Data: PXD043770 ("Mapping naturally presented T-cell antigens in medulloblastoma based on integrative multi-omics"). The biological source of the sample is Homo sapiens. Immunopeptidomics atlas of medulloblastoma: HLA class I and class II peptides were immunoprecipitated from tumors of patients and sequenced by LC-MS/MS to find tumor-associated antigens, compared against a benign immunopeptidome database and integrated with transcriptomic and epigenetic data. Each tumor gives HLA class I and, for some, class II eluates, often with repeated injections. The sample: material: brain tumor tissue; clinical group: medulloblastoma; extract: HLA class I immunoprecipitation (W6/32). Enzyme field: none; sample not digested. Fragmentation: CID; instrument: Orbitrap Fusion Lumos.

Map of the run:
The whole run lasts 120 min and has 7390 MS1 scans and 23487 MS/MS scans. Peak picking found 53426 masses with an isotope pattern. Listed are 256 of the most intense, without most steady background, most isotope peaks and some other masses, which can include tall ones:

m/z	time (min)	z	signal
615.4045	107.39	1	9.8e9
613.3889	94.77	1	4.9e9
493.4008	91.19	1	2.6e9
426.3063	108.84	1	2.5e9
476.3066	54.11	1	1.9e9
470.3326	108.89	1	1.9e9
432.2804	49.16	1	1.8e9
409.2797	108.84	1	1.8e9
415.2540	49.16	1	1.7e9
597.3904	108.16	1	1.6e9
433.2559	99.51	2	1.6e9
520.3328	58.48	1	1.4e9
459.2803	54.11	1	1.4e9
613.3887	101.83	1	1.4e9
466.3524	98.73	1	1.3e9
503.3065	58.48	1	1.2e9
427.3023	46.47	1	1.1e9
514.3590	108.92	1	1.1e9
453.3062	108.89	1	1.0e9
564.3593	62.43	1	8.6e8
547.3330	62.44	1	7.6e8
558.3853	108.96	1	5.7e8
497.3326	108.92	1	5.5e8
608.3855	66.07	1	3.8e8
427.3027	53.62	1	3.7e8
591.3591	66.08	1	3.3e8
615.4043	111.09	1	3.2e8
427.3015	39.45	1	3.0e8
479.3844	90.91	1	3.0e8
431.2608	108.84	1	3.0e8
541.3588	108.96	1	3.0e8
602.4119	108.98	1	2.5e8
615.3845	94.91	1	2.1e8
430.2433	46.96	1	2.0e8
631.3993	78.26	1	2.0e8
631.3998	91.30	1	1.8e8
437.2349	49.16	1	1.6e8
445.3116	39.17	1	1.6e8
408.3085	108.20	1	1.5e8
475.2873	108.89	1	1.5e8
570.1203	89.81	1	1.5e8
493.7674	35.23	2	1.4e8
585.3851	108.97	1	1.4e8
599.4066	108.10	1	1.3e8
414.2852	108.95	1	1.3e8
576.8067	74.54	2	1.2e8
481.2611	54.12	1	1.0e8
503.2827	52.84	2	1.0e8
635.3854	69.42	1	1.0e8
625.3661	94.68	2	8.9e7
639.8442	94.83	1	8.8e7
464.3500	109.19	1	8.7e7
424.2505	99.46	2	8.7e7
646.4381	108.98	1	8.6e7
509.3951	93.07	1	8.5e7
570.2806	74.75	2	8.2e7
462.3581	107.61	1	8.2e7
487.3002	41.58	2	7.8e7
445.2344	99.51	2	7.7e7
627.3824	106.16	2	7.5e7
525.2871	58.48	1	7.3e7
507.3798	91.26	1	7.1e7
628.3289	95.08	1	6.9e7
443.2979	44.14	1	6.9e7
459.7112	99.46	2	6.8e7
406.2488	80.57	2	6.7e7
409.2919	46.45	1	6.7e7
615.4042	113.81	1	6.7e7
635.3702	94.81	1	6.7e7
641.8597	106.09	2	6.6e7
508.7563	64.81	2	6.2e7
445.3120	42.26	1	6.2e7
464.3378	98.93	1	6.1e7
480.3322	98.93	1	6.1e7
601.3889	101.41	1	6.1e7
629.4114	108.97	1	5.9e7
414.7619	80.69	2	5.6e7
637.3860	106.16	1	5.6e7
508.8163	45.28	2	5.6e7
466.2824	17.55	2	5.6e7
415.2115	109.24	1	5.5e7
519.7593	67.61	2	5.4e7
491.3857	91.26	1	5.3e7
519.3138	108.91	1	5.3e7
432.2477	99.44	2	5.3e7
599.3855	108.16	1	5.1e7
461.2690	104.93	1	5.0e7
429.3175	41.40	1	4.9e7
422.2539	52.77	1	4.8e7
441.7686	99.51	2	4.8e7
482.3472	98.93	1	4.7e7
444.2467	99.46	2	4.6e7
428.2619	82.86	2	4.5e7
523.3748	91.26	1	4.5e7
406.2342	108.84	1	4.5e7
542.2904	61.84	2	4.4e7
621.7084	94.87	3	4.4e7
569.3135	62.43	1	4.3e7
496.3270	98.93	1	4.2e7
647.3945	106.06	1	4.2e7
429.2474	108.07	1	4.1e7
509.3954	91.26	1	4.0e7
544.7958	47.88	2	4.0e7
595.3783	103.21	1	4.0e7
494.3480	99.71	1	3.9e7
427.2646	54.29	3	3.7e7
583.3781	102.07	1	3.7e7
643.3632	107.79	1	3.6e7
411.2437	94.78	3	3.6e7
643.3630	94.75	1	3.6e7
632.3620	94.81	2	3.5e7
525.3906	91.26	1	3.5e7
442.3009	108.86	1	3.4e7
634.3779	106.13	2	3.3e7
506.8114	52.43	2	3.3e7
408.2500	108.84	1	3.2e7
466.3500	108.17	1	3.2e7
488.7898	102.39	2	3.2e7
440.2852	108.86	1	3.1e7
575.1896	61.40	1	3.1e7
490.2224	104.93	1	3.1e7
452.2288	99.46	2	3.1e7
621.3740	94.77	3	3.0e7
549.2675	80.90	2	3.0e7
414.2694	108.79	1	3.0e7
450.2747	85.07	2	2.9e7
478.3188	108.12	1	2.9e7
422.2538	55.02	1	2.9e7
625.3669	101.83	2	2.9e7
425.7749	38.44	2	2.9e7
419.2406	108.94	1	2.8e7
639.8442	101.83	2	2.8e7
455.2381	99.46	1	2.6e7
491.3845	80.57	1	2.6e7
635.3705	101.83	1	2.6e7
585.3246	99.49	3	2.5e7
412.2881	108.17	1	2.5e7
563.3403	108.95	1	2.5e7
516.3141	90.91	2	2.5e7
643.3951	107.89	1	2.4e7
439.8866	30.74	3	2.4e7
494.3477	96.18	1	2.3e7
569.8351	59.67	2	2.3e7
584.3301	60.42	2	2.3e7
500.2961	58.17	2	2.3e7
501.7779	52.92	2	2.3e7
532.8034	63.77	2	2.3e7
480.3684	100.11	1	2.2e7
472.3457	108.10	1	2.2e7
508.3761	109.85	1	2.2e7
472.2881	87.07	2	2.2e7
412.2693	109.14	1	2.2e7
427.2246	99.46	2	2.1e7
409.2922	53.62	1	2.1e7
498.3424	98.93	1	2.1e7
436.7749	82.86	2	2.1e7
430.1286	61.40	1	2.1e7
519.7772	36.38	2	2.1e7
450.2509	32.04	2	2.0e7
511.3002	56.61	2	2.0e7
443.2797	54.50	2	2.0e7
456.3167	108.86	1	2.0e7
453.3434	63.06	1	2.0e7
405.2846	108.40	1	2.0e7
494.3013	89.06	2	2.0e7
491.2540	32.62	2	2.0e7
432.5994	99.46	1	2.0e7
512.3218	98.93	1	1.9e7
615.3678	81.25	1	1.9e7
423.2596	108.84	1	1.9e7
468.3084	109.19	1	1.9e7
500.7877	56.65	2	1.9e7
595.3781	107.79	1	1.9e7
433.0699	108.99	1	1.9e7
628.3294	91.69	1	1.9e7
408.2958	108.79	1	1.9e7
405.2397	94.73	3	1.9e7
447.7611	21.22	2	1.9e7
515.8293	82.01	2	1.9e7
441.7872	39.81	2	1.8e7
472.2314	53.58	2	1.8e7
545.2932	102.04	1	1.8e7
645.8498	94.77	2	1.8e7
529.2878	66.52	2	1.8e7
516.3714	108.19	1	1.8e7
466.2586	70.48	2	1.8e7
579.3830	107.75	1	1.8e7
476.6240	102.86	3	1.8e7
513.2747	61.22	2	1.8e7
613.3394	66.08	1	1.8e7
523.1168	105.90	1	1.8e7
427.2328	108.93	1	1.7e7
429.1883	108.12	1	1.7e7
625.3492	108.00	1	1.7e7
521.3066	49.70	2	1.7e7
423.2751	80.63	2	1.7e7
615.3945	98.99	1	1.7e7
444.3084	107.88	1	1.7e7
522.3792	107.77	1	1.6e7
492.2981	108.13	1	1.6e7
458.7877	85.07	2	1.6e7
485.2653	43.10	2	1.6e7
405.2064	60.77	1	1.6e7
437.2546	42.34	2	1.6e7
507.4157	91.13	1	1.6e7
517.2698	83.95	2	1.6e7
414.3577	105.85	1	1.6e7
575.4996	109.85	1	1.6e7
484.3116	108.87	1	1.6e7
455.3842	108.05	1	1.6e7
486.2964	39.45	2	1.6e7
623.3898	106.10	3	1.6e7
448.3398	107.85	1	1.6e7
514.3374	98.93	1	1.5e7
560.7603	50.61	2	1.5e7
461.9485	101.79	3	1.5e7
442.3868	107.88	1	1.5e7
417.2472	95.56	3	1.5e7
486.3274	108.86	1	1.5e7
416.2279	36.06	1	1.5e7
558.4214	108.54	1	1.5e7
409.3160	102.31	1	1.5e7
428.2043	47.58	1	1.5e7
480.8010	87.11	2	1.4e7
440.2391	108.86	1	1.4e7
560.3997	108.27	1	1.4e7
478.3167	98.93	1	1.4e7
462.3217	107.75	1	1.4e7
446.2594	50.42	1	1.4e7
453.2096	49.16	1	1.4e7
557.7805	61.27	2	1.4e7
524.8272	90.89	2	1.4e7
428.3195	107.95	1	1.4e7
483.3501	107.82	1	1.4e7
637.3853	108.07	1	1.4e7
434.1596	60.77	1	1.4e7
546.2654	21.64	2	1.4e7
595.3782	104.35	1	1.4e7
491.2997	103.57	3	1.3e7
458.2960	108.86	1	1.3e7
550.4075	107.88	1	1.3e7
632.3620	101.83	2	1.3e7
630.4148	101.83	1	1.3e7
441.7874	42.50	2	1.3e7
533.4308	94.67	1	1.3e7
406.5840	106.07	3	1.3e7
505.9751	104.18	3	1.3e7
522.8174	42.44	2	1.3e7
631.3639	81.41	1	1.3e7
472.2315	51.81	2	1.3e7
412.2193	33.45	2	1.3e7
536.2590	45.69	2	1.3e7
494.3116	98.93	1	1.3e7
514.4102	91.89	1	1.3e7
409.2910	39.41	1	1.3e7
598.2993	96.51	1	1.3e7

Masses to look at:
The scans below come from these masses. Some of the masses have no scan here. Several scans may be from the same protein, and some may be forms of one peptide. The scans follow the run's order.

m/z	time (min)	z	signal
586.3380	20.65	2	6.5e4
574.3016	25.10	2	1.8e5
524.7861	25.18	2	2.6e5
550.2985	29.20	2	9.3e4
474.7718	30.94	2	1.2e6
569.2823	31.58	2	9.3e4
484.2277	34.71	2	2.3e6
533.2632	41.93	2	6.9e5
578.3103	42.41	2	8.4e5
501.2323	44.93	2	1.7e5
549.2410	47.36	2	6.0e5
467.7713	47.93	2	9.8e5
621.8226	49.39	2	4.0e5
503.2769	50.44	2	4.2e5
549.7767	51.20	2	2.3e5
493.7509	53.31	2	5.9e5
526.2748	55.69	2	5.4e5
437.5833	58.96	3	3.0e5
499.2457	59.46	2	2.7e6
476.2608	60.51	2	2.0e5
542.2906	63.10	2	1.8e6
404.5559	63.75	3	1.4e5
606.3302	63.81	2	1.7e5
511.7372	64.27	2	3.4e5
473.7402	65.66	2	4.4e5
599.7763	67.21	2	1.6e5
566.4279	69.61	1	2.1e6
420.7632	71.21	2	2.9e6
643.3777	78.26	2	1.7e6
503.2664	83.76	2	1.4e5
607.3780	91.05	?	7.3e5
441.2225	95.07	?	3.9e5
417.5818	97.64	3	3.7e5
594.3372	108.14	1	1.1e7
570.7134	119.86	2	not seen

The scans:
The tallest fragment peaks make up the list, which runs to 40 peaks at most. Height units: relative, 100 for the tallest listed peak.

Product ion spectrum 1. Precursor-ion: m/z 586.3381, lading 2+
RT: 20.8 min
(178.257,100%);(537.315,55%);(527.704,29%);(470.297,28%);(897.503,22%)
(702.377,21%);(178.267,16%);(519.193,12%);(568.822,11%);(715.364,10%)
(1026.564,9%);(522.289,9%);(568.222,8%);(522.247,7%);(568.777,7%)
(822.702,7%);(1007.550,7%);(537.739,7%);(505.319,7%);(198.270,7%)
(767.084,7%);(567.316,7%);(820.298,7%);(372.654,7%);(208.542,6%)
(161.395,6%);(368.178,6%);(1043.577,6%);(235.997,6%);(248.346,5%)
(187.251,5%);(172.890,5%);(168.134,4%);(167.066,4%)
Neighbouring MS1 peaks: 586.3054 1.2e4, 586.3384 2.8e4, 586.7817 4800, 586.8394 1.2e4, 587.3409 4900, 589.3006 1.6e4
Best candidate: unidentified

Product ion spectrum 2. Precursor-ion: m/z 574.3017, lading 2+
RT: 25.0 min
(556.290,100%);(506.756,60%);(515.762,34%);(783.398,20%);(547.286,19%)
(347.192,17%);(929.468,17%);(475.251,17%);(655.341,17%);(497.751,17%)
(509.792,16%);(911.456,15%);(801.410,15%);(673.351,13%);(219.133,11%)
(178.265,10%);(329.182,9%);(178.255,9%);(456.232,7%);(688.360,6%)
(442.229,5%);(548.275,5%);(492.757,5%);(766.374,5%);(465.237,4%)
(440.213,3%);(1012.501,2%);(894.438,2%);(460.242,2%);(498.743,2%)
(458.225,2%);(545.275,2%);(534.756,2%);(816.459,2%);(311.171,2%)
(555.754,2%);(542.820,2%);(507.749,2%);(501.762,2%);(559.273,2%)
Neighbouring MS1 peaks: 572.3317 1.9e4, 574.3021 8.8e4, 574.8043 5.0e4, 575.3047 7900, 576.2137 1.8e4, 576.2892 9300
Best candidate: ETTKNVQQTV (0.99)
Source protein: Mediator of RNA polymerase II transcription subunit 6 (MED6, O75586)
Peak labels: 219.133 y2 | 329.182 y3-H2O | 347.192 y3 | 442.229 b4-H2O | 456.232 b8-H2O 2+ | 458.225 y4-NH3 | 460.242 b4 | 465.237 b8 2+ | 475.251 y4 | 506.756 b9-H2O 2+ | 515.762 b9 2+ | 655.341 b6-H2O | 673.351 b6 | 688.360 y6 | 783.398 b7-H2O | 801.410 b7 | 816.459 y7 | 911.456 b8-H2O | 929.468 b8 | 1012.501 b9-H2O

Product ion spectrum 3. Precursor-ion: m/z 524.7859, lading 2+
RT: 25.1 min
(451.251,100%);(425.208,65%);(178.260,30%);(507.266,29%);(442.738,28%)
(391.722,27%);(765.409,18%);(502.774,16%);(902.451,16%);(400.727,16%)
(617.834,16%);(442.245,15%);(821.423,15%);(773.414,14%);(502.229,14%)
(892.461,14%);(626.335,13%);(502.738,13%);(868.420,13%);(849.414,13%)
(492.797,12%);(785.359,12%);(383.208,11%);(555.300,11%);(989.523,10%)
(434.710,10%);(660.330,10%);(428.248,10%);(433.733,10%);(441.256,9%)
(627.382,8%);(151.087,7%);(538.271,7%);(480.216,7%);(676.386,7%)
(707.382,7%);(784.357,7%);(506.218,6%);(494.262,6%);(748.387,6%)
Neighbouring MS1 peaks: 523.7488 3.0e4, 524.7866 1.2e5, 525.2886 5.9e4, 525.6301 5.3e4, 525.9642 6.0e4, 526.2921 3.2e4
Best candidate: RANVNARTF (0.99)
Source protein: Nuclear factor NF-kappa-B p100 subunit (NFKB2, Q00653)
Peak labels: 383.208 b7-NH3 2+ | 391.722 b7 2+ | 433.733 b8-NH3 2+ | 441.256 b4 | 442.245 b8 2+ | 538.271 b5-NH3 | 555.300 b5 | 626.335 b6 | 707.382 y6 | 765.409 b7-NH3 | 821.423 y7 | 892.461 y8

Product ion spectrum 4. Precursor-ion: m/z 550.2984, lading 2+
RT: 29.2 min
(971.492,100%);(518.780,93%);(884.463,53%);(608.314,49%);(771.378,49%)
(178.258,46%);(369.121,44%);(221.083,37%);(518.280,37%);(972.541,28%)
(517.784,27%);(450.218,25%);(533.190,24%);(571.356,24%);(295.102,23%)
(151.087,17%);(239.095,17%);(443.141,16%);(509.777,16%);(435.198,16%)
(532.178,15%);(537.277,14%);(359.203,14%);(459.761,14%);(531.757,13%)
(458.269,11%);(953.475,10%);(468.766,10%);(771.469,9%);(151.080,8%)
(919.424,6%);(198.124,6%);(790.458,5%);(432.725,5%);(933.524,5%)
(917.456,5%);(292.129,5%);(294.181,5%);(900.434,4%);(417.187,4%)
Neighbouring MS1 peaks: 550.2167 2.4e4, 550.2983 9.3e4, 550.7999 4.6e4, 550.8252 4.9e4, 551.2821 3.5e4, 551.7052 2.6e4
Best candidate: KSLYAARQY (0.99)
Source protein: Deoxynucleoside triphosphate triphosphohydrolase SAMHD1 (SAMHD1, Q9Y3Z3)
Peak labels: 198.124 b2-H2O | 292.129 y2-H2O | 459.761 b8 2+ | 537.277 y4 | 608.314 y5 | 771.378 y6 | 790.458 b7 | 884.463 y7 | 953.475 y8-H2O | 971.492 y8

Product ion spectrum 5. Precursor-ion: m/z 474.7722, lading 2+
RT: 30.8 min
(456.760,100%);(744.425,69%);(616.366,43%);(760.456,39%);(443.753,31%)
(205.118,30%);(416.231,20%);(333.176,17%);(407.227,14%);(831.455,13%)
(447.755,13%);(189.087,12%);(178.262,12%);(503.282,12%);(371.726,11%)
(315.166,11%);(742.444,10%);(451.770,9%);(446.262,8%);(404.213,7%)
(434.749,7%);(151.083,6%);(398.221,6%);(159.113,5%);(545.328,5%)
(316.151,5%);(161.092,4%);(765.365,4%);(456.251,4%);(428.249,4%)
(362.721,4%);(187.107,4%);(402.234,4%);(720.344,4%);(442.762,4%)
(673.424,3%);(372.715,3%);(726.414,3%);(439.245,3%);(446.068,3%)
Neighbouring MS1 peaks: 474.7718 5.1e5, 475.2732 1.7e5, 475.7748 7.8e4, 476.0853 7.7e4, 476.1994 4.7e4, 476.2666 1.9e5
Best candidate: TSSKVIQSV (0.99)
Source protein: Cyclin-G-associated kinase (GAK, O14976)
Peak labels: 161.092 a2 | 187.107 y2-H2O | 189.087 b2 | 205.118 y2 | 315.166 y3-H2O | 316.151 y3-NH3 | 333.176 y3 | 371.726 y7-H2O 2+ | 372.715 b7 2+ | 402.234 internal SSKV | 404.213 b4 | 407.227 b8-H2O 2+ | 416.231 b8 2+ | 428.249 y4-H2O | 446.262 y4 | 503.282 b5 | 545.328 y5 | 616.366 b6 | 673.424 y6 | 726.414 b7-H2O | 742.444 y7-H2O | 744.425 b7 | 760.456 y7 | 831.455 b8

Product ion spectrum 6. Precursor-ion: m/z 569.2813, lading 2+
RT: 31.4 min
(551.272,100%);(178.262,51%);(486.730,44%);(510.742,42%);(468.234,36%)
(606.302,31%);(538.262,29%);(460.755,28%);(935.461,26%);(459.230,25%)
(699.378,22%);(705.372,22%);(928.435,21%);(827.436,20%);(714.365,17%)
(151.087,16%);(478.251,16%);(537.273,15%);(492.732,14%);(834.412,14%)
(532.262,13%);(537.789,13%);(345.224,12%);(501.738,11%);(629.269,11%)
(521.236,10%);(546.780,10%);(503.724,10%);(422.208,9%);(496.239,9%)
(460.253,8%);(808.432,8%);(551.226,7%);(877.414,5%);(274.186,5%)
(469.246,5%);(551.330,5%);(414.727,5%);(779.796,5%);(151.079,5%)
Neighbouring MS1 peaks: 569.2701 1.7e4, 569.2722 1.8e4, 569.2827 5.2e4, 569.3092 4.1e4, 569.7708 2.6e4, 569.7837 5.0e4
Best candidate: TTTEVNM[Oxidation]ARV (0.99)
Source protein: Prefoldin subunit 3 (VBP1, P61758)
Peak labels: 274.186 y2 | 345.224 y3 | 459.230 y8-H2O 2+ | 468.234 y8 2+ | 501.738 b9-H2O 2+ | 510.742 b9 2+ | 532.262 b5 | 606.302 y5 | 705.372 y6 | 834.412 y7 | 935.461 y8

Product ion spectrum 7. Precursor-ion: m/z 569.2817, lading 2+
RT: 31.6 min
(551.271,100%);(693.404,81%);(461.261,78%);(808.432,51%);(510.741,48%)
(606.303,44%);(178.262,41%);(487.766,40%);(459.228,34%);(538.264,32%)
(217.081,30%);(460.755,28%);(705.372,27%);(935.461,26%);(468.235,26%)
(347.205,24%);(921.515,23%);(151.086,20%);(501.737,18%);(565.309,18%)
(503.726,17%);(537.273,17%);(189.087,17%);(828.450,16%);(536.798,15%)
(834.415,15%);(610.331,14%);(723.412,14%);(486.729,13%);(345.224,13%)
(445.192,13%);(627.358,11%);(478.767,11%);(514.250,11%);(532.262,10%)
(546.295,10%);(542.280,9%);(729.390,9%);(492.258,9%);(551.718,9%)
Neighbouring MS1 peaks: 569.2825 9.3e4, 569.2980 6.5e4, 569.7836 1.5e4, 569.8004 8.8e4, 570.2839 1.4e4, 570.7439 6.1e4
The same precursor as scan 6 and at about the same time. Recurring here: that scan's b5, b9 2+, y3, y5, y6, y7, y8 and y8 2+.
Best candidate: TTTEVNM[Oxidation]ARV (0.99)
Source protein: Prefoldin subunit 3 (VBP1, P61758)
Peak labels: 345.224 y3 | 459.228 y8-H2O 2+ | 468.235 y8 2+ | 492.258 y4 | 501.737 b9-H2O 2+ | 510.741 b9 2+ | 514.250 b5-H2O | 532.262 b5 | 606.303 y5 | 705.372 y6 | 834.415 y7 | 935.461 y8

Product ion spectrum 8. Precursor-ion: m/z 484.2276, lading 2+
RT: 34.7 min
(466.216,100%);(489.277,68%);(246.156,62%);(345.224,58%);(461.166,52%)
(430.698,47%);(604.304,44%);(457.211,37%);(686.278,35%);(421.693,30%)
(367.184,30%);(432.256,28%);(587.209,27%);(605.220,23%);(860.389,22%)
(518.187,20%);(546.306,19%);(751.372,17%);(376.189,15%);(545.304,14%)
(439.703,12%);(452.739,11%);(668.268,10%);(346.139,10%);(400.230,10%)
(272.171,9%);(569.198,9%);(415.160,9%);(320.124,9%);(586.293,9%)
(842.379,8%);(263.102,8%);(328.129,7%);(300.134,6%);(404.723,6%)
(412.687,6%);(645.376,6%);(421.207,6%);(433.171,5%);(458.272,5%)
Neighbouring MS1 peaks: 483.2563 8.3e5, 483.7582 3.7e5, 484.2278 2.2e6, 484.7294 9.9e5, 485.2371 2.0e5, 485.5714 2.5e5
Best candidate: ESFDGSVRA (0.99)
Source protein: Nucleolin (NCL, P19338)
Peak labels: 246.156 y2 | 263.102 internal FD | 320.124 internal FDG | 345.224 y3 | 346.139 b3-H2O | 367.184 y7-H2O 2+ | 376.189 y7 2+ | 400.230 internal GSVR | 430.698 b8-H2O 2+ | 432.256 y4 | 439.703 b8 2+ | 461.166 b4-H2O | 489.277 y5 | 518.187 b5-H2O | 586.293 y6-H2O | 604.304 y6 | 605.220 b6-H2O | 751.372 y7 | 860.389 b8-H2O

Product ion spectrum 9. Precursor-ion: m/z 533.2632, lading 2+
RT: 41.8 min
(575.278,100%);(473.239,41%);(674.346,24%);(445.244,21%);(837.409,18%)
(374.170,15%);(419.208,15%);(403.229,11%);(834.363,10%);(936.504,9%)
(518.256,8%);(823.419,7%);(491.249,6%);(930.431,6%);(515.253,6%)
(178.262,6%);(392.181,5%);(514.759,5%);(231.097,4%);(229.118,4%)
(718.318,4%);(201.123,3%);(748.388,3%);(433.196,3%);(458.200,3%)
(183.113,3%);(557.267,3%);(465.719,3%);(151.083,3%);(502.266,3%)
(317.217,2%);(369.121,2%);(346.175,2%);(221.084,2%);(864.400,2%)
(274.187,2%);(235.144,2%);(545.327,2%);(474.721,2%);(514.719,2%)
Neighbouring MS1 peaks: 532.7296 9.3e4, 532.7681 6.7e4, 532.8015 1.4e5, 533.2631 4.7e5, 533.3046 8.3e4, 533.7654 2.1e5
Best candidate: EVYVGDERV (0.99)
Source protein: Cyclin-G-associated kinase (GAK, O14976)
Peak labels: 201.123 a2 | 229.118 b2 | 274.187 y2 | 374.170 b3-H2O | 392.181 b3 | 403.229 y3 | 419.208 y7 2+ | 458.200 internal GDER | 465.719 b8-H2O 2+ | 473.239 b4-H2O | 474.721 b8 2+ | 491.249 b4 | 518.256 y4 | 557.267 y5-H2O | 575.278 y5 | 674.346 y6 | 837.409 y7 | 930.431 b8-H2O
Probably co-isolated: KLYDIDVAK [z=2] - 317.217 y3 | 545.327 y5 | 748.388 b6 | 823.419 y7 | 936.504 y8

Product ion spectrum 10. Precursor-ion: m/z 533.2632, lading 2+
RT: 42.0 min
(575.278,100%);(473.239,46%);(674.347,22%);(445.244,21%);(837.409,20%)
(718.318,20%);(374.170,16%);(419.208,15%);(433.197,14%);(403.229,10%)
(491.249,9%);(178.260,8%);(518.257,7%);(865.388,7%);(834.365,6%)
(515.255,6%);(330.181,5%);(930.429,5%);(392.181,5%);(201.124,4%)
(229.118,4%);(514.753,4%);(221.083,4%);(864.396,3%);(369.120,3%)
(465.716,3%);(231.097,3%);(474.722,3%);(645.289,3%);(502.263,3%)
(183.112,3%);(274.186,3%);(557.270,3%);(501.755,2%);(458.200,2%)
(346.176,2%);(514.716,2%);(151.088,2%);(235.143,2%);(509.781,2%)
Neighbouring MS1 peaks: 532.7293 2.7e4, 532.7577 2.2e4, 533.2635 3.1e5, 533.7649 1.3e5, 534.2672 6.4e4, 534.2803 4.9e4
Same precursor as scan 9 and at about the same time. Recurring here: scan 9's b8 2+, y2, y3, y4, y5, y6, y7 and y7 2+.
Best candidate: EVYVGDERV (0.99)
Source protein: Cyclin-G-associated kinase (GAK, O14976)
Peak labels: 201.124 a2 | 229.118 b2 | 274.186 y2 | 374.170 b3-H2O | 392.181 b3 | 403.229 y3 | 419.208 y7 2+ | 458.200 internal GDER | 465.716 b8-H2O 2+ | 473.239 b4-H2O | 474.722 b8 2+ | 491.249 b4 | 518.257 y4 | 557.270 y5-H2O | 575.278 y5 | 645.289 b6-H2O | 674.347 y6 | 837.409 y7 | 930.429 b8-H2O

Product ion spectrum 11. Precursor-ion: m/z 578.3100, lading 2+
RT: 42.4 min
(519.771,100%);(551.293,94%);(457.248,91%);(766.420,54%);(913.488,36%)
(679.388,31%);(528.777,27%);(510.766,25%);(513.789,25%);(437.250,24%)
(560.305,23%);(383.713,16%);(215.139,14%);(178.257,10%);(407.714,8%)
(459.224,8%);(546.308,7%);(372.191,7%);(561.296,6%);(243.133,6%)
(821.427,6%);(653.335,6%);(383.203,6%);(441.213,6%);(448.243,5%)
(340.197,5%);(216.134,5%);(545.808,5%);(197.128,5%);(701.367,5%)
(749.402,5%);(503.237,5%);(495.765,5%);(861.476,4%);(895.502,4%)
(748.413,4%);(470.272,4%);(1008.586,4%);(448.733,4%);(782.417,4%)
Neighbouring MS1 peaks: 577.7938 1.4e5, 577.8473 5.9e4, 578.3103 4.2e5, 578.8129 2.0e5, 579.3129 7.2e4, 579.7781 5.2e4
Best candidate: EIFSKNYRV (0.99)
Source protein: DNA-directed RNA polymerase III subunit RPC5 (POLR3E, Q9NVU0)
Peak labels: 215.139 a2 | 216.134 internal SK | 243.133 b2 | 340.197 y5 2+ | 372.191 b3-H2O | 383.713 y6 2+ | 437.250 y3 | 448.243 y7-H2O 2+ | 448.733 y7-NH3 2+ | 457.248 y7 2+ | 459.224 b4-H2O | 510.766 b8-H2O 2+ | 513.789 y8 2+ | 519.771 b8 2+ | 551.293 y4 | 679.388 y5 | 701.367 b6-H2O | 748.413 y6-H2O | 766.420 y6 | 913.488 y7

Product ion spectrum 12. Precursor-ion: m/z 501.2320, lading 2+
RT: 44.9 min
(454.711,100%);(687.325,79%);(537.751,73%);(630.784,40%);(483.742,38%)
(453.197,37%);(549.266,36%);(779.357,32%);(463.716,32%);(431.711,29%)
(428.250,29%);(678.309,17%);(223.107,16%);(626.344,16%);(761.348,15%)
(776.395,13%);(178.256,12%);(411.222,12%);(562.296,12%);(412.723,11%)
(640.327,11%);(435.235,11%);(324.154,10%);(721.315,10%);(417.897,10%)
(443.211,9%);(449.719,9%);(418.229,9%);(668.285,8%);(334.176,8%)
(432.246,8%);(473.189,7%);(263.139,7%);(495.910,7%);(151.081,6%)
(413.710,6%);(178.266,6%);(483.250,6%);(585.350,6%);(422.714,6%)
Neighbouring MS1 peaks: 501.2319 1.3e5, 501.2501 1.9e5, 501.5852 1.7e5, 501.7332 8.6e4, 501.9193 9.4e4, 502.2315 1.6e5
Best candidate: VYASQETFG (0.99)
Source protein: Microtubule-associated protein 1 light chain 3 alpha (MAP1LC3A, Q9H492) (or a close relative)
Peak labels: 223.107 y2 | 263.139 b2 | 324.154 y3 | 334.176 b3 | 453.197 y4 | 549.266 b5 | 668.285 y6 | 678.309 b6 | 721.315 y7-H2O | 761.348 b7-H2O | 779.357 b7

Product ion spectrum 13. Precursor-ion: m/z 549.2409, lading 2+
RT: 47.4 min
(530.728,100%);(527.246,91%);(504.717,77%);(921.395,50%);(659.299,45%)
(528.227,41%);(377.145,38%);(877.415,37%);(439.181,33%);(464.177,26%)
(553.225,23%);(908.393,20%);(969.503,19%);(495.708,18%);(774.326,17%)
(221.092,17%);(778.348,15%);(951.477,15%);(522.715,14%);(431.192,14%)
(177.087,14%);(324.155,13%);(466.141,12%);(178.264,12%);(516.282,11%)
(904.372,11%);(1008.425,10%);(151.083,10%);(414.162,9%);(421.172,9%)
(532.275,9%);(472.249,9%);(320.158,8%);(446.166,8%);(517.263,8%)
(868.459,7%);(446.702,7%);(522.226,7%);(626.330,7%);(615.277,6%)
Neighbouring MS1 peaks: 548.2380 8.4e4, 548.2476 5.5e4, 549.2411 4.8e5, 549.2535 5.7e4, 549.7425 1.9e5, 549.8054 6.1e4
Best candidate: ETSNINDFSA (0.99)
Source protein: Glutamine synthetase (GLUL, P15104)
Peak labels: 177.087 y2 | 324.155 y3 | 377.145 internal NDF | 414.162 b4-H2O | 421.172 y4-H2O | 439.181 y4 | 464.177 internal NDFS | 527.246 b5-H2O | 528.227 b5-NH3 | 553.225 y5 | 659.299 b6 | 774.326 b7 | 904.372 b8-NH3 | 921.395 b8 | 1008.425 b9

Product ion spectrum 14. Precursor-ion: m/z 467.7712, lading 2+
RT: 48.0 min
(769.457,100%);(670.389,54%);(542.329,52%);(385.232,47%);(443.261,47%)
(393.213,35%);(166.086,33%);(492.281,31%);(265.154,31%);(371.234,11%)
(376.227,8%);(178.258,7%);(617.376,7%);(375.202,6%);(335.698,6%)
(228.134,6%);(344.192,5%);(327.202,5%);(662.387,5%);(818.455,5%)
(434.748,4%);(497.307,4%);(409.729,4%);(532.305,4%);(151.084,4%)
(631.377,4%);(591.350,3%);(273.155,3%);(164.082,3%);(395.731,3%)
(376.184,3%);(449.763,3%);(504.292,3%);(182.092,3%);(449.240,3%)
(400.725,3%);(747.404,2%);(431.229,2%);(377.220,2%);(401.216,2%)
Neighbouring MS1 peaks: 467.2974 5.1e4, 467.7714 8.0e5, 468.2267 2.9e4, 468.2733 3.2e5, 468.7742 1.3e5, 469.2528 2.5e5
Best candidate: GSKAVVQVF (0.99)
Source protein: V-type proton ATPase subunit B, brain isoform (ATP6V1B2, P21281)
Peak labels: 166.086 y1 | 228.134 internal VQ | 265.154 y2 | 273.155 b3 | 327.202 internal VVQ | 335.698 b7 2+ | 344.192 b4 | 375.202 y3-H2O | 376.184 y3-NH3 | 376.227 b8-H2O 2+ | 385.232 b8 2+ | 393.213 y3 | 443.261 b5 | 492.281 y4 | 542.329 b6 | 591.350 y5 | 662.387 y6 | 670.389 b7 | 769.457 b8

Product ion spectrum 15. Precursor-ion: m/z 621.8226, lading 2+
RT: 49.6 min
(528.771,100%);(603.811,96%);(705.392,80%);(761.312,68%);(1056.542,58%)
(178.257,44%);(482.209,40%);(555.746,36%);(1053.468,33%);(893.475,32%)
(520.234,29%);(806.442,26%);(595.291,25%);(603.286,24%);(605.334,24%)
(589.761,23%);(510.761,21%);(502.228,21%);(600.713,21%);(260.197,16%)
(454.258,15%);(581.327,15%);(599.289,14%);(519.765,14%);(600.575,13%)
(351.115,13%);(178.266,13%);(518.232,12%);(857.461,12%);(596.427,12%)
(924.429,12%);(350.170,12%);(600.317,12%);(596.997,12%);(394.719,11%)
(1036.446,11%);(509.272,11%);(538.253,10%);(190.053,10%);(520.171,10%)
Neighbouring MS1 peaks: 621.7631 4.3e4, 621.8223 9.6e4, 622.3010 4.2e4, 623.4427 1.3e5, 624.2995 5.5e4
Best candidate: SVYSTPVFSQK (0.99)
Source protein: Gamma-aminobutyric acid receptor subunit gamma-2 (GABRG2, P18507)
Peak labels: 350.170 b3 | 394.719 y7-H2O 2+ | 509.272 y4 | 519.765 y9-H2O 2+ | 520.234 b5-H2O | 528.771 y9 2+ | 538.253 b5 | 705.392 y6 | 806.442 y7 | 893.475 y8 | 1056.542 y9

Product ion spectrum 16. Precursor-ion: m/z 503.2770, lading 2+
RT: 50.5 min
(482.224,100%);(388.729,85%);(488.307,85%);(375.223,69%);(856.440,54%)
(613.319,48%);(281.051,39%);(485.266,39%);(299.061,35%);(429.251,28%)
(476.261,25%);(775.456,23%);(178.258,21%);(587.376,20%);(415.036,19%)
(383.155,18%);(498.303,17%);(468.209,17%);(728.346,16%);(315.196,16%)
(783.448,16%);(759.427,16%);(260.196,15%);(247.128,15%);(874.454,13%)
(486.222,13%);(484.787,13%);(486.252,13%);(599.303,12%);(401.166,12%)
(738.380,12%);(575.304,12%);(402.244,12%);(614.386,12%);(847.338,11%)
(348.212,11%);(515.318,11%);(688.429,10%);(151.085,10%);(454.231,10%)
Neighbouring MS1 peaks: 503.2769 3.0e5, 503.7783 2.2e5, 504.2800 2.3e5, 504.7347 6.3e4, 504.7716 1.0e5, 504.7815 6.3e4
Best candidate: ETSTVLKDL (0.99)
Source protein: Collagen alpha-1(XII) chain (COL12A1, Q99715)
Peak labels: 247.128 y2 | 375.223 y3 | 401.166 b4-H2O | 488.307 y4 | 587.376 y5 | 613.319 b6-H2O | 688.429 y6 | 759.427 b7 | 775.456 y7 | 856.440 b8-H2O | 874.454 b8

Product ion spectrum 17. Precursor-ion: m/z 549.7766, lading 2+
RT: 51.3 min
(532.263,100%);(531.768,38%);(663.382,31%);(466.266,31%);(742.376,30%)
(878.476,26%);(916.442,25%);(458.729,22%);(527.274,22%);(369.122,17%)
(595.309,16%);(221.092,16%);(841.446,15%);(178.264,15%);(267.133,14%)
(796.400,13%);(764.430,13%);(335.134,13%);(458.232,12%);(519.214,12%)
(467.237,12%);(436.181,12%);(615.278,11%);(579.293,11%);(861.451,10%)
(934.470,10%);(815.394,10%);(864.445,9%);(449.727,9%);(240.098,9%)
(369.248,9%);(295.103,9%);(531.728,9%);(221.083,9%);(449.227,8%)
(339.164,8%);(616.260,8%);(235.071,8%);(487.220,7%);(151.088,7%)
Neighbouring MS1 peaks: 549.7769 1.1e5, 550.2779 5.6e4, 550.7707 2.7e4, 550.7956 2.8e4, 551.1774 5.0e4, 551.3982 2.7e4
Best candidate: QEVFEKATF (0.99)
Source protein: Nucleolin (NCL, P19338)
Peak labels: 240.098 b2-H2O | 267.133 y2 | 339.164 b3-H2O | 458.232 b8-H2O 2+ | 458.729 b8-NH3 2+ | 466.266 y4 | 467.237 b8 2+ | 487.220 b4-NH3 | 595.309 y5 | 615.278 b5-H2O | 616.260 b5-NH3 | 742.376 y6 | 815.394 b7-NH3 | 841.446 y7 | 916.442 b8-NH3

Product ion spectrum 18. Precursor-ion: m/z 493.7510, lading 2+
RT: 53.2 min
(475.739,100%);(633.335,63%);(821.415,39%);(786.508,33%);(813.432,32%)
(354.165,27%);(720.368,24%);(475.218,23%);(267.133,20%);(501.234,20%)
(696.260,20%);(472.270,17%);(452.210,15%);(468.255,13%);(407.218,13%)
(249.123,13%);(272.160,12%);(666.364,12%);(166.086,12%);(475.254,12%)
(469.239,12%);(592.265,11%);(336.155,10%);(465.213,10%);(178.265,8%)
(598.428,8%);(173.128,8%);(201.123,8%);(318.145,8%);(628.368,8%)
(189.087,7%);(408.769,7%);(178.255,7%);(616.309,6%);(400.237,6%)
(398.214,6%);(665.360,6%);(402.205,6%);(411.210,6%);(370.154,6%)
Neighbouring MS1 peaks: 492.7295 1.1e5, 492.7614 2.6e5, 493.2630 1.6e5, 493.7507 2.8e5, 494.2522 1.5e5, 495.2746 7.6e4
Best candidate: GSKNVFSTF (0.99)
Source protein: Atlastin-3 (ATL3, Q6DD88)
Peak labels: 166.086 y1 | 189.087 internal ST | 249.123 y2-H2O | 267.133 y2 | 336.155 y3-H2O | 354.165 y3 | 402.205 b8-H2O 2+ | 411.210 b8 2+ | 468.255 b5-H2O | 469.239 b5-NH3 | 501.234 y4 | 616.309 b6-NH3 | 633.335 b6 | 720.368 b7 | 821.415 b8

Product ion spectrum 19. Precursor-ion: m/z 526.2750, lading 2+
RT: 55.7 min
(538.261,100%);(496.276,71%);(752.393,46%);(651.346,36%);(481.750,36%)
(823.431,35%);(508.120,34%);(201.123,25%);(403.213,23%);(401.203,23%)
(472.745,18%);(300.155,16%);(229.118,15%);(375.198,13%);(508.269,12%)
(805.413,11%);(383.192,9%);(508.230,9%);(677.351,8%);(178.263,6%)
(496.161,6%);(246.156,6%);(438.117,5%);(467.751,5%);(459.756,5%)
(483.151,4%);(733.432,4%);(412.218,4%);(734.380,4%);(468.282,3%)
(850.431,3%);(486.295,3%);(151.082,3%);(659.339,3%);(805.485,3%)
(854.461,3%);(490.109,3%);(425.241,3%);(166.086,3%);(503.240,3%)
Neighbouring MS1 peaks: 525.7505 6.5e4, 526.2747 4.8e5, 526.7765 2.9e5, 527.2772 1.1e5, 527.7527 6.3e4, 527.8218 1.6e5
Best candidate: DLATIYERA (0.99)
Source protein: V-type proton ATPase subunit B, brain isoform (ATP6V1B2, P21281) (or a close relative)
Peak labels: 201.123 a2 | 229.118 b2 | 246.156 y2 | 300.155 b3 | 375.198 y3 | 383.192 b4-H2O | 401.203 b4 | 403.213 y7-H2O 2+ | 412.218 y7 2+ | 459.756 y8-H2O 2+ | 472.745 b8-H2O 2+ | 481.750 b8 2+ | 496.276 b5-H2O | 538.261 y4 | 651.346 y5 | 659.339 b6-H2O | 677.351 b6 | 734.380 y6-H2O | 752.393 y6 | 805.413 y7-H2O | 823.431 y7

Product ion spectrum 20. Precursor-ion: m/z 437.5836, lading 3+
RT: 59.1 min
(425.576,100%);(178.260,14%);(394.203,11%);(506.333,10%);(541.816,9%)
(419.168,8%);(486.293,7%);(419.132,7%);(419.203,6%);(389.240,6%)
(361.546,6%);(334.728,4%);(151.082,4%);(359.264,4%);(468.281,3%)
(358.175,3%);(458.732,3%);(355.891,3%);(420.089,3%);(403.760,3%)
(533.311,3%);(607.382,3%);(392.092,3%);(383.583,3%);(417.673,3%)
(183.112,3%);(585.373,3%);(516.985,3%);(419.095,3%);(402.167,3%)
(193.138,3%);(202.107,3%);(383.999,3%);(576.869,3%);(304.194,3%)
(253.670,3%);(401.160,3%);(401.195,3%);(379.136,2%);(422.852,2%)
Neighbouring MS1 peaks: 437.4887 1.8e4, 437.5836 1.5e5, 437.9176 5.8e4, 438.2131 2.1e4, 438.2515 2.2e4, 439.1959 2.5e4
Best candidate: EVFEKATFIKV (0.99)
Source protein: Nucleolin (NCL, P19338)
Peak labels: 253.670 y4 2+ | 304.194 y5 2+ | 358.175 b3-H2O | 359.264 y3 | 361.546 y9 3+ | 394.203 b7-H2O 2+ | 403.760 y7 2+ | 468.281 y8 2+ | 506.333 y4 | 541.816 y9 2+ | 607.382 y5

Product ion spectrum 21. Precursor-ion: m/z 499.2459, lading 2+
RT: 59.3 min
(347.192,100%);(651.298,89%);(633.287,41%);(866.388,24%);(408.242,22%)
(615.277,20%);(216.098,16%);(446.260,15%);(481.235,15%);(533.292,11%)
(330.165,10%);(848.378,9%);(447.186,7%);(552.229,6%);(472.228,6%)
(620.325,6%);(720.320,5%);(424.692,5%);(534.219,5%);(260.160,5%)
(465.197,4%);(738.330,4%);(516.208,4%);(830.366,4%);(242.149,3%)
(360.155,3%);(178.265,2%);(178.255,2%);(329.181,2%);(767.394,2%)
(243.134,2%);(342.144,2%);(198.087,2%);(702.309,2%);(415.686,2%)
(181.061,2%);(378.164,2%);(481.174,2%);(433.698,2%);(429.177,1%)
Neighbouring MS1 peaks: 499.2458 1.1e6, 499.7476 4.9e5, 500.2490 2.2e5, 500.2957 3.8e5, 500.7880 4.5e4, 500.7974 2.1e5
Best candidate: ETFSSVSQL (0.99)
Source protein: Serine/threonine-protein kinase 17B (STK17B, O94768)
Peak labels: 198.087 internal SQ-H2O | 216.098 internal SQ | 242.149 y2-H2O | 243.134 y2-NH3 | 260.160 y2 | 329.181 y3-H2O | 330.165 y3-NH3 | 347.192 y3 | 360.155 b3-H2O | 378.164 b3 | 446.260 y4 | 447.186 b4-H2O | 465.197 b4 | 533.292 y5 | 534.219 b5-H2O | 552.229 b5 | 620.325 y6 | 633.287 b6-H2O | 651.298 b6 | 720.320 b7-H2O | 738.330 b7 | 767.394 y7 | 848.378 b8-H2O | 866.388 b8

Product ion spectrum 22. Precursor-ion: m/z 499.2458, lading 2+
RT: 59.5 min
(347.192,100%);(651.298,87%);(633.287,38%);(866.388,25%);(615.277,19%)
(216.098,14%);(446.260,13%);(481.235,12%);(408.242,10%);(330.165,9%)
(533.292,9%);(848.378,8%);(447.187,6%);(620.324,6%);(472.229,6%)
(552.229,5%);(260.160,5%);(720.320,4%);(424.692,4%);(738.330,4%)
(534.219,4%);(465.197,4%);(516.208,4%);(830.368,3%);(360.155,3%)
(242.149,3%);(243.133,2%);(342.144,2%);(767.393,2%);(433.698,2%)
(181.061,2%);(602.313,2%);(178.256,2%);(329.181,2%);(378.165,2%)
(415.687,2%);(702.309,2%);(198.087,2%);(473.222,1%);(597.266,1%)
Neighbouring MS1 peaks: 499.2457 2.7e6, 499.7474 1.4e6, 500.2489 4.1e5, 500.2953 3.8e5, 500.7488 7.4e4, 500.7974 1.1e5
The same precursor as scan 21 and at about the same time. Recurring here: scan 21's b7, b8, y2, y3, y4, y5, y6 and y7.
Best candidate: ETFSSVSQL (0.99)
Source protein: Serine/threonine-protein kinase 17B (STK17B, O94768)
Peak labels: 198.087 internal SQ-H2O | 216.098 internal SQ | 242.149 y2-H2O | 243.133 y2-NH3 | 260.160 y2 | 329.181 y3-H2O | 330.165 y3-NH3 | 347.192 y3 | 360.155 b3-H2O | 378.165 b3 | 446.260 y4 | 447.187 b4-H2O | 465.197 b4 | 533.292 y5 | 534.219 b5-H2O | 552.229 b5 | 602.313 y6-H2O | 620.324 y6 | 633.287 b6-H2O | 651.298 b6 | 720.320 b7-H2O | 738.330 b7 | 767.393 y7 | 848.378 b8-H2O | 866.388 b8

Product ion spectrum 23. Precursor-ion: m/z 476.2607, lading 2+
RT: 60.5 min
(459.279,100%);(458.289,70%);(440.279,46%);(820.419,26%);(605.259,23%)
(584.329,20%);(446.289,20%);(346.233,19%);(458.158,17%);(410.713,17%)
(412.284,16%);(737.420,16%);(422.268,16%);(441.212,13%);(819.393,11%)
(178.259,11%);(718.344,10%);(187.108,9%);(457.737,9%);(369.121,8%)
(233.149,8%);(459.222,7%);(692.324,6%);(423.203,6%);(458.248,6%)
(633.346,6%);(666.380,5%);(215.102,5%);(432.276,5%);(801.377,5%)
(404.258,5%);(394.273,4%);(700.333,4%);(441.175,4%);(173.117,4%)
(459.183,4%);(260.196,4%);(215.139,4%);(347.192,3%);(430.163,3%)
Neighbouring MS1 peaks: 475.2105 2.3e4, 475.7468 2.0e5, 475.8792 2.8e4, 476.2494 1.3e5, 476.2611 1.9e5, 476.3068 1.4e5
Best candidate: DVASFATKL (0.99)
Source protein: StAR-related lipid transfer protein 4 (STARD4, Q96DR4)
Peak labels: 187.108 a2 | 215.102 b2 | 260.196 y2 | 410.713 b8 2+ | 432.276 y4 | 666.380 y6 | 692.324 b7 | 737.420 y7 | 820.419 b8

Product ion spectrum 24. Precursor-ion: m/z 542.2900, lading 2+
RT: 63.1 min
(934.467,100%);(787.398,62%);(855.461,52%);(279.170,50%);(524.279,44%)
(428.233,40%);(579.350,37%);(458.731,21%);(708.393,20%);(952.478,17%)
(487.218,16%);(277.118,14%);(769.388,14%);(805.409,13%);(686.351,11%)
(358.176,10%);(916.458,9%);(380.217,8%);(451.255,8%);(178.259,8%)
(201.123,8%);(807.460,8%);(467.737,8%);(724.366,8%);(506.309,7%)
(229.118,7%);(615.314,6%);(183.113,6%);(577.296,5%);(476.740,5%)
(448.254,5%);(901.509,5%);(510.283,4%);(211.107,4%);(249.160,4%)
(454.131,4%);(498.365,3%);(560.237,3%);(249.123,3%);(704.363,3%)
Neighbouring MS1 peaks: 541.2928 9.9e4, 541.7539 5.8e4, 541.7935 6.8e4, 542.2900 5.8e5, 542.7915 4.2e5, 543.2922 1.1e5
Compared with scan 20, this peptide measures about 227.16 Da lighter. Shifted by that mass, divided by the ion's charge: that scan's y4 to 279.170 (y2 here), y5 to 380.217 (y3 here), y9 2+ to 428.233 (y7 2+ here).
Best candidate: EVFEKATFI (0.99)
Source protein: Nucleolin (NCL, P19338)
Peak labels: 201.123 a2 | 211.107 b2-H2O | 229.118 b2 | 249.123 internal TF | 277.118 internal FE | 279.170 y2 | 358.176 b3-H2O | 380.217 y3 | 428.233 y7 2+ | 448.254 internal KATF | 451.255 y4 | 467.737 b8-H2O 2+ | 476.740 b8 2+ | 487.218 b4-H2O | 579.350 y5 | 615.314 b5-H2O | 686.351 b6-H2O | 704.363 b6 | 708.393 y6 | 787.398 b7-H2O | 805.409 b7 | 855.461 y7 | 934.467 b8-H2O | 952.478 b8

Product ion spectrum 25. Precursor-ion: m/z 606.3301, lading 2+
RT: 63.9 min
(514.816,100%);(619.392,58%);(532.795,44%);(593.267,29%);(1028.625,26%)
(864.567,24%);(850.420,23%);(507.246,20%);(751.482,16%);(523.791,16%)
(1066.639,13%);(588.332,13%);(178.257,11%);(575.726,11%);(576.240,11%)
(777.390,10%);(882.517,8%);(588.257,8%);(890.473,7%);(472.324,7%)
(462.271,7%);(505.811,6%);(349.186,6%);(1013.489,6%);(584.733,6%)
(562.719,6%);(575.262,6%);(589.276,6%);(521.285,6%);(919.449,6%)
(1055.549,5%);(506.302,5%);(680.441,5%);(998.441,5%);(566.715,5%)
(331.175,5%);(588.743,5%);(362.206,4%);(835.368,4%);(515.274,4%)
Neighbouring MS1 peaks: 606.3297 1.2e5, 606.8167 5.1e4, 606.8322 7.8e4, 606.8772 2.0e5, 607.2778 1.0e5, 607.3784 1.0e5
Best candidate: RSFSDALIRF (0.99)
Source protein: Exocyst complex component 3-like protein (EXOC3L1, Q86VI1)
Peak labels: 515.274 b9-NH3 2+ | 523.791 b9 2+ | 575.262 b5-H2O | 576.240 b5-NH3 | 593.267 b5 | 619.392 y5 | 777.390 b7 | 890.473 b8 | 1055.549 y9

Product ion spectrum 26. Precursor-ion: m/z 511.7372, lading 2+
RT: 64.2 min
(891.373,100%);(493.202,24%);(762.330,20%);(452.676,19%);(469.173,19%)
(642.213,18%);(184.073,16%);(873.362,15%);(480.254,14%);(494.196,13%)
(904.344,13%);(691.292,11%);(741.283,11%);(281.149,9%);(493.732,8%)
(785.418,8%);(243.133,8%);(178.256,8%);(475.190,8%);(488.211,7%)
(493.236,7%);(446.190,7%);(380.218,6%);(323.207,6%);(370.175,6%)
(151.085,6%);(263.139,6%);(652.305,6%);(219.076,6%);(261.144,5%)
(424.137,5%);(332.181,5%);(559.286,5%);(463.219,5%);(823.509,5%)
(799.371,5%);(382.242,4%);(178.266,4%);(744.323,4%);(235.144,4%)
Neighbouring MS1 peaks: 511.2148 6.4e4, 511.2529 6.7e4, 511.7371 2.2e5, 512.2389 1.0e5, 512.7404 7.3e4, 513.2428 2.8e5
Best candidate: EVFEDAAEI (0.90)
Source protein: Nucleolin (NCL, P19338)
Peak labels: 243.133 y2-H2O | 261.144 y2 | 332.181 y3 | 691.292 b6 | 744.323 b7-H2O | 762.330 b7 | 873.362 b8-H2O | 891.373 b8

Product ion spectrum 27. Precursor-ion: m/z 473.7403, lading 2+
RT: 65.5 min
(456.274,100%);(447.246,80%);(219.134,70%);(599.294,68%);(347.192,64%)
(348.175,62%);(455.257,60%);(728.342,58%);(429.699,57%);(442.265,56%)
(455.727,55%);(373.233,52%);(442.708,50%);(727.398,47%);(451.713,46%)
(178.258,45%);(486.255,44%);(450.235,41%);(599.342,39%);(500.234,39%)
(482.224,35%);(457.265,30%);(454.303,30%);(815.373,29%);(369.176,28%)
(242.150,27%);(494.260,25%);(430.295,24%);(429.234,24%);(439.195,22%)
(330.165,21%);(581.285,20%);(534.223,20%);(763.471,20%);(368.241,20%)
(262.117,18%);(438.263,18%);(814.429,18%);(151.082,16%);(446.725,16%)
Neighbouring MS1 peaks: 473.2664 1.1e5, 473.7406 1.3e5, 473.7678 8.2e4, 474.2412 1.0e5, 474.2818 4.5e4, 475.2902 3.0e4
Best candidate: EAADIVESL (0.70); else LQEEVESL (0.30)
Source protein: Ubiquitin-like modifier-activating enzyme 6 (UBA6, A0AVT1), if the peptide is right
Peak labels, taking the likeliest candidate: 219.134 y2 | 330.165 y3-H2O | 348.175 y3 | 429.234 y4-H2O | 447.246 y4 | 482.224 b5-H2O | 500.234 b5 | 581.285 b6-H2O | 599.294 b6 | 728.342 b7 | 815.373 b8
Probably co-isolated: EAVSVIQSI [z=2] - 347.192 y3 | 486.255 b5 | 599.342 b6 | 727.398 b7 | 814.429 b8

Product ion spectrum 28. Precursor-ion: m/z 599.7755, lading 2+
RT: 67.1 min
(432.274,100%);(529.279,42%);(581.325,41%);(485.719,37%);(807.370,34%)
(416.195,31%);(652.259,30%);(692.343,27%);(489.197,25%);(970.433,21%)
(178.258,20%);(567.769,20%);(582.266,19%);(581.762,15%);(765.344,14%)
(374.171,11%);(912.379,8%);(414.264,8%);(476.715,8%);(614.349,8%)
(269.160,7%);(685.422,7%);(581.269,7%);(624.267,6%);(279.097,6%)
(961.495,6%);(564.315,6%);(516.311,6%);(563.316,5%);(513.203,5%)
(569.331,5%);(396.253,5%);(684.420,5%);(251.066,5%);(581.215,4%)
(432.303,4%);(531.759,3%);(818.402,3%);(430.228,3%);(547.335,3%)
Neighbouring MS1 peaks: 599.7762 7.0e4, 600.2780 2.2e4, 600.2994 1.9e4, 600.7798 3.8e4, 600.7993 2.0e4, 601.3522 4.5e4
Best candidate: EVYDYIM[Oxidation]HI (0.99)
Source protein: Calcitonin gene-related peptide type 1 receptor (CALCRL, Q16602)
Peak labels: 269.160 y2 | 279.097 internal YD | 374.171 b3-H2O | 416.195 y3 | 476.715 y7-H2O 2+ | 485.719 y7 2+ | 489.197 b4-H2O | 529.279 y4 | 652.259 b5-H2O | 692.343 y5 | 765.344 b6-H2O | 807.370 y6 | 912.379 b7-H2O | 970.433 y7

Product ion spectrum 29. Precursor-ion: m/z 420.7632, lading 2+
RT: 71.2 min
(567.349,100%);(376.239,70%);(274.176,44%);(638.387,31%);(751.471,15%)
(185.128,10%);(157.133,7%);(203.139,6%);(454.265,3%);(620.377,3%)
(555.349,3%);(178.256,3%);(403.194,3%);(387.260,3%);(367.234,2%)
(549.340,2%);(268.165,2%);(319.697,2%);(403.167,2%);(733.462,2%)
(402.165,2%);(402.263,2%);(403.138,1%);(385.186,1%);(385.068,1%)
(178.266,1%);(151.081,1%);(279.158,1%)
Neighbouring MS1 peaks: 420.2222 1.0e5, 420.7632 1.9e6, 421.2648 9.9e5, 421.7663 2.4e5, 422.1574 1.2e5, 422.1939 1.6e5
Best candidate: LTAPALALA (0.85); else PLATALAIA (0.10)
Source protein: Amyloid beta precursor like protein 2 (APLP2, Q06481)
Peak labels, taking the likeliest candidate: 185.128 y2-H2O | 203.139 y2 | 268.165 b3-H2O | 274.176 y3 | 387.260 y4 | 454.265 b5 | 549.340 b6-H2O | 555.349 y6 | 567.349 b6 | 620.377 b7-H2O | 638.387 b7 | 733.462 b8-H2O | 751.471 b8

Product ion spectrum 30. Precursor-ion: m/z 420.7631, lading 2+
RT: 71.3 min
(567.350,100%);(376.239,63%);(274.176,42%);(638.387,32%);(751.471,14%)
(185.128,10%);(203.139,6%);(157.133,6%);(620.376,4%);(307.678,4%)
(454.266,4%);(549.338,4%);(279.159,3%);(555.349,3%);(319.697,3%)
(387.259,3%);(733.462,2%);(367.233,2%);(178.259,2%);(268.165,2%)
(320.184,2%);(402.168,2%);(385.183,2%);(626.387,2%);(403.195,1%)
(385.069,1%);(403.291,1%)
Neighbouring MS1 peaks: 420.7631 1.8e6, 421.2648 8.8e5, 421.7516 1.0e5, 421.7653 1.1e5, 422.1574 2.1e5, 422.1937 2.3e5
The same precursor as scan 29 and at about the same time. Recurring here: scan 29's b5, b6, b7, b8, y2, y3, y4 and y6.
Best candidate: LTAPALALA (0.98)
Source protein: Amyloid beta precursor like protein 2 (APLP2, Q06481)
Peak labels: 185.128 y2-H2O | 203.139 y2 | 268.165 b3-H2O | 274.176 y3 | 387.259 y4 | 454.266 b5 | 549.338 b6-H2O | 555.349 y6 | 567.350 b6 | 620.376 b7-H2O | 626.387 y7 | 638.387 b7 | 733.462 b8-H2O | 751.471 b8

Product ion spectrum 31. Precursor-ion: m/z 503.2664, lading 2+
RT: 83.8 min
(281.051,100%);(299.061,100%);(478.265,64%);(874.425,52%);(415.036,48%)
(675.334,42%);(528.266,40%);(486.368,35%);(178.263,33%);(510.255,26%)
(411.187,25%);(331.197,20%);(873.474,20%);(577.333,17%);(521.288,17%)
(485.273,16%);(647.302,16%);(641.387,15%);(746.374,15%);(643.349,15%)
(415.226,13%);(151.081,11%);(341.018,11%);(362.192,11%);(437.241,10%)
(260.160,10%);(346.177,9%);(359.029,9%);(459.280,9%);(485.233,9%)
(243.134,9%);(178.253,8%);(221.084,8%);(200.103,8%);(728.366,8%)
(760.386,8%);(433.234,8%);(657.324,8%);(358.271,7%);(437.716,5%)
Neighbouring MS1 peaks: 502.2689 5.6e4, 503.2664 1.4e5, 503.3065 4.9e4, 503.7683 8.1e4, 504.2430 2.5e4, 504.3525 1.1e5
Best candidate: EIADVFAQI (0.99)
Source protein: Cytohesin-4 (CYTH4, Q9UIA0)
Peak labels: 243.134 b2 | 260.160 y2 | 331.197 y3 | 411.187 b4-H2O | 478.265 y4 | 510.255 b5-H2O | 528.266 b5 | 577.333 y5 | 657.324 b6-H2O | 675.334 b6 | 728.366 b7-H2O | 746.374 b7 | 874.425 b8

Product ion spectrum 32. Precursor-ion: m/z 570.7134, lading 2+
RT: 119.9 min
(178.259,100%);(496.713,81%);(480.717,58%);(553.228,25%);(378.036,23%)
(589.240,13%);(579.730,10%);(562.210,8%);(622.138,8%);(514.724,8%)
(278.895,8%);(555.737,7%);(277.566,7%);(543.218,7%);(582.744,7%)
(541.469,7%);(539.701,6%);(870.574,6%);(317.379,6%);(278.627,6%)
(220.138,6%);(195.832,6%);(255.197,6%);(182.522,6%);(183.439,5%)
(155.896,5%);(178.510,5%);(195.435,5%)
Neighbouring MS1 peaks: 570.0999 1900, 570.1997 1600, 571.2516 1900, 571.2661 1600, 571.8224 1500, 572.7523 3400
Best candidate: unidentified

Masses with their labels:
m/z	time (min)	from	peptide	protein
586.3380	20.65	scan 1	unknown	-
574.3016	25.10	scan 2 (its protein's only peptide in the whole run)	ETTKNVQQTV	MED6 (rests on one peptide)
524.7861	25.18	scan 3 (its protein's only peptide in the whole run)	RANVNARTF	NFKB2 (rests on one peptide)
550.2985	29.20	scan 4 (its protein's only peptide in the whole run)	KSLYAARQY	SAMHD1 (rests on one peptide)
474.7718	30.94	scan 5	TSSKVIQSV	GAK
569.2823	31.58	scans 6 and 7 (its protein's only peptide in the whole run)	TTTEVNM[Oxidation]ARV	VBP1 (rests on one peptide)
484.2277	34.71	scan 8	ESFDGSVRA	NCL
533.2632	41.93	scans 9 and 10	EVYVGDERV	GAK
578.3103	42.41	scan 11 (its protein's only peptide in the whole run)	EIFSKNYRV	POLR3E (rests on one peptide)
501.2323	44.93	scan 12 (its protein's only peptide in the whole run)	VYASQETFG	MAP1LC3A (or a close relative) (rests on one peptide)
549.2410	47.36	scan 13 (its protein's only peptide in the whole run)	ETSNINDFSA	GLUL (rests on one peptide)
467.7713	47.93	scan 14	GSKAVVQVF	ATP6V1B2
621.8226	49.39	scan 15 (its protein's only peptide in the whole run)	SVYSTPVFSQK	GABRG2 (rests on one peptide)
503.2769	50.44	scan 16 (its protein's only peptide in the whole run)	ETSTVLKDL	COL12A1 (rests on one peptide)
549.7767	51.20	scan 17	QEVFEKATF	NCL
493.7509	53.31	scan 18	GSKNVFSTF	ATL3
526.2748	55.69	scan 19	DLATIYERA	ATP6V1B2 (or a close relative)
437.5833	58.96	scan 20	EVFEKATFIKV	NCL
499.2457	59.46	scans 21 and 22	ETFSSVSQL	STK17B
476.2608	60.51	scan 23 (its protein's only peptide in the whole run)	DVASFATKL	STARD4 (rests on one peptide)
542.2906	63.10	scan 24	EVFEKATFI	NCL
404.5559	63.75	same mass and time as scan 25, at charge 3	RSFSDALIRF	EXOC3L1
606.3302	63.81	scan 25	RSFSDALIRF	EXOC3L1
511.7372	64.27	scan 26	EVFEDAAEI	NCL
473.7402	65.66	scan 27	EAADIVESL (uncertain)	UBA6, if the peptide is right
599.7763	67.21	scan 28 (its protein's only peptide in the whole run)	EVYDYIM[Oxidation]HI	CALCRL (rests on one peptide)
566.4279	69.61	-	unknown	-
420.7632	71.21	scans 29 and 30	LTAPALALA	APLP2
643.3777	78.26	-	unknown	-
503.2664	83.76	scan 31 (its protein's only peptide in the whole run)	EIADVFAQI	CYTH4 (rests on one peptide)
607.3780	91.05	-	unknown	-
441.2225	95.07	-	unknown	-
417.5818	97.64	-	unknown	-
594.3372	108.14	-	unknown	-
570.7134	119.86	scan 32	unknown	-

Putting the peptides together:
- Scans 5, 9 and 10: 2 peptides of Cyclin-G-associated kinase (GAK, O14976). These scans cover residues 392-400 and 600-608 of its 1311 residues.
- Scans 8, 17, 20, 24 and 26: 5 peptides of Nucleolin (NCL, P19338). These scans cover residues 411-419, 503-514 and 590-598 of its 710 residues.
- Scans 14 and 19: 2 peptides of V-type proton ATPase subunit B, brain isoform (ATP6V1B2, P21281). These scans cover residues 91-99 and 330-338 of its 511 residues. 1 of the peptides could also come from a close relative.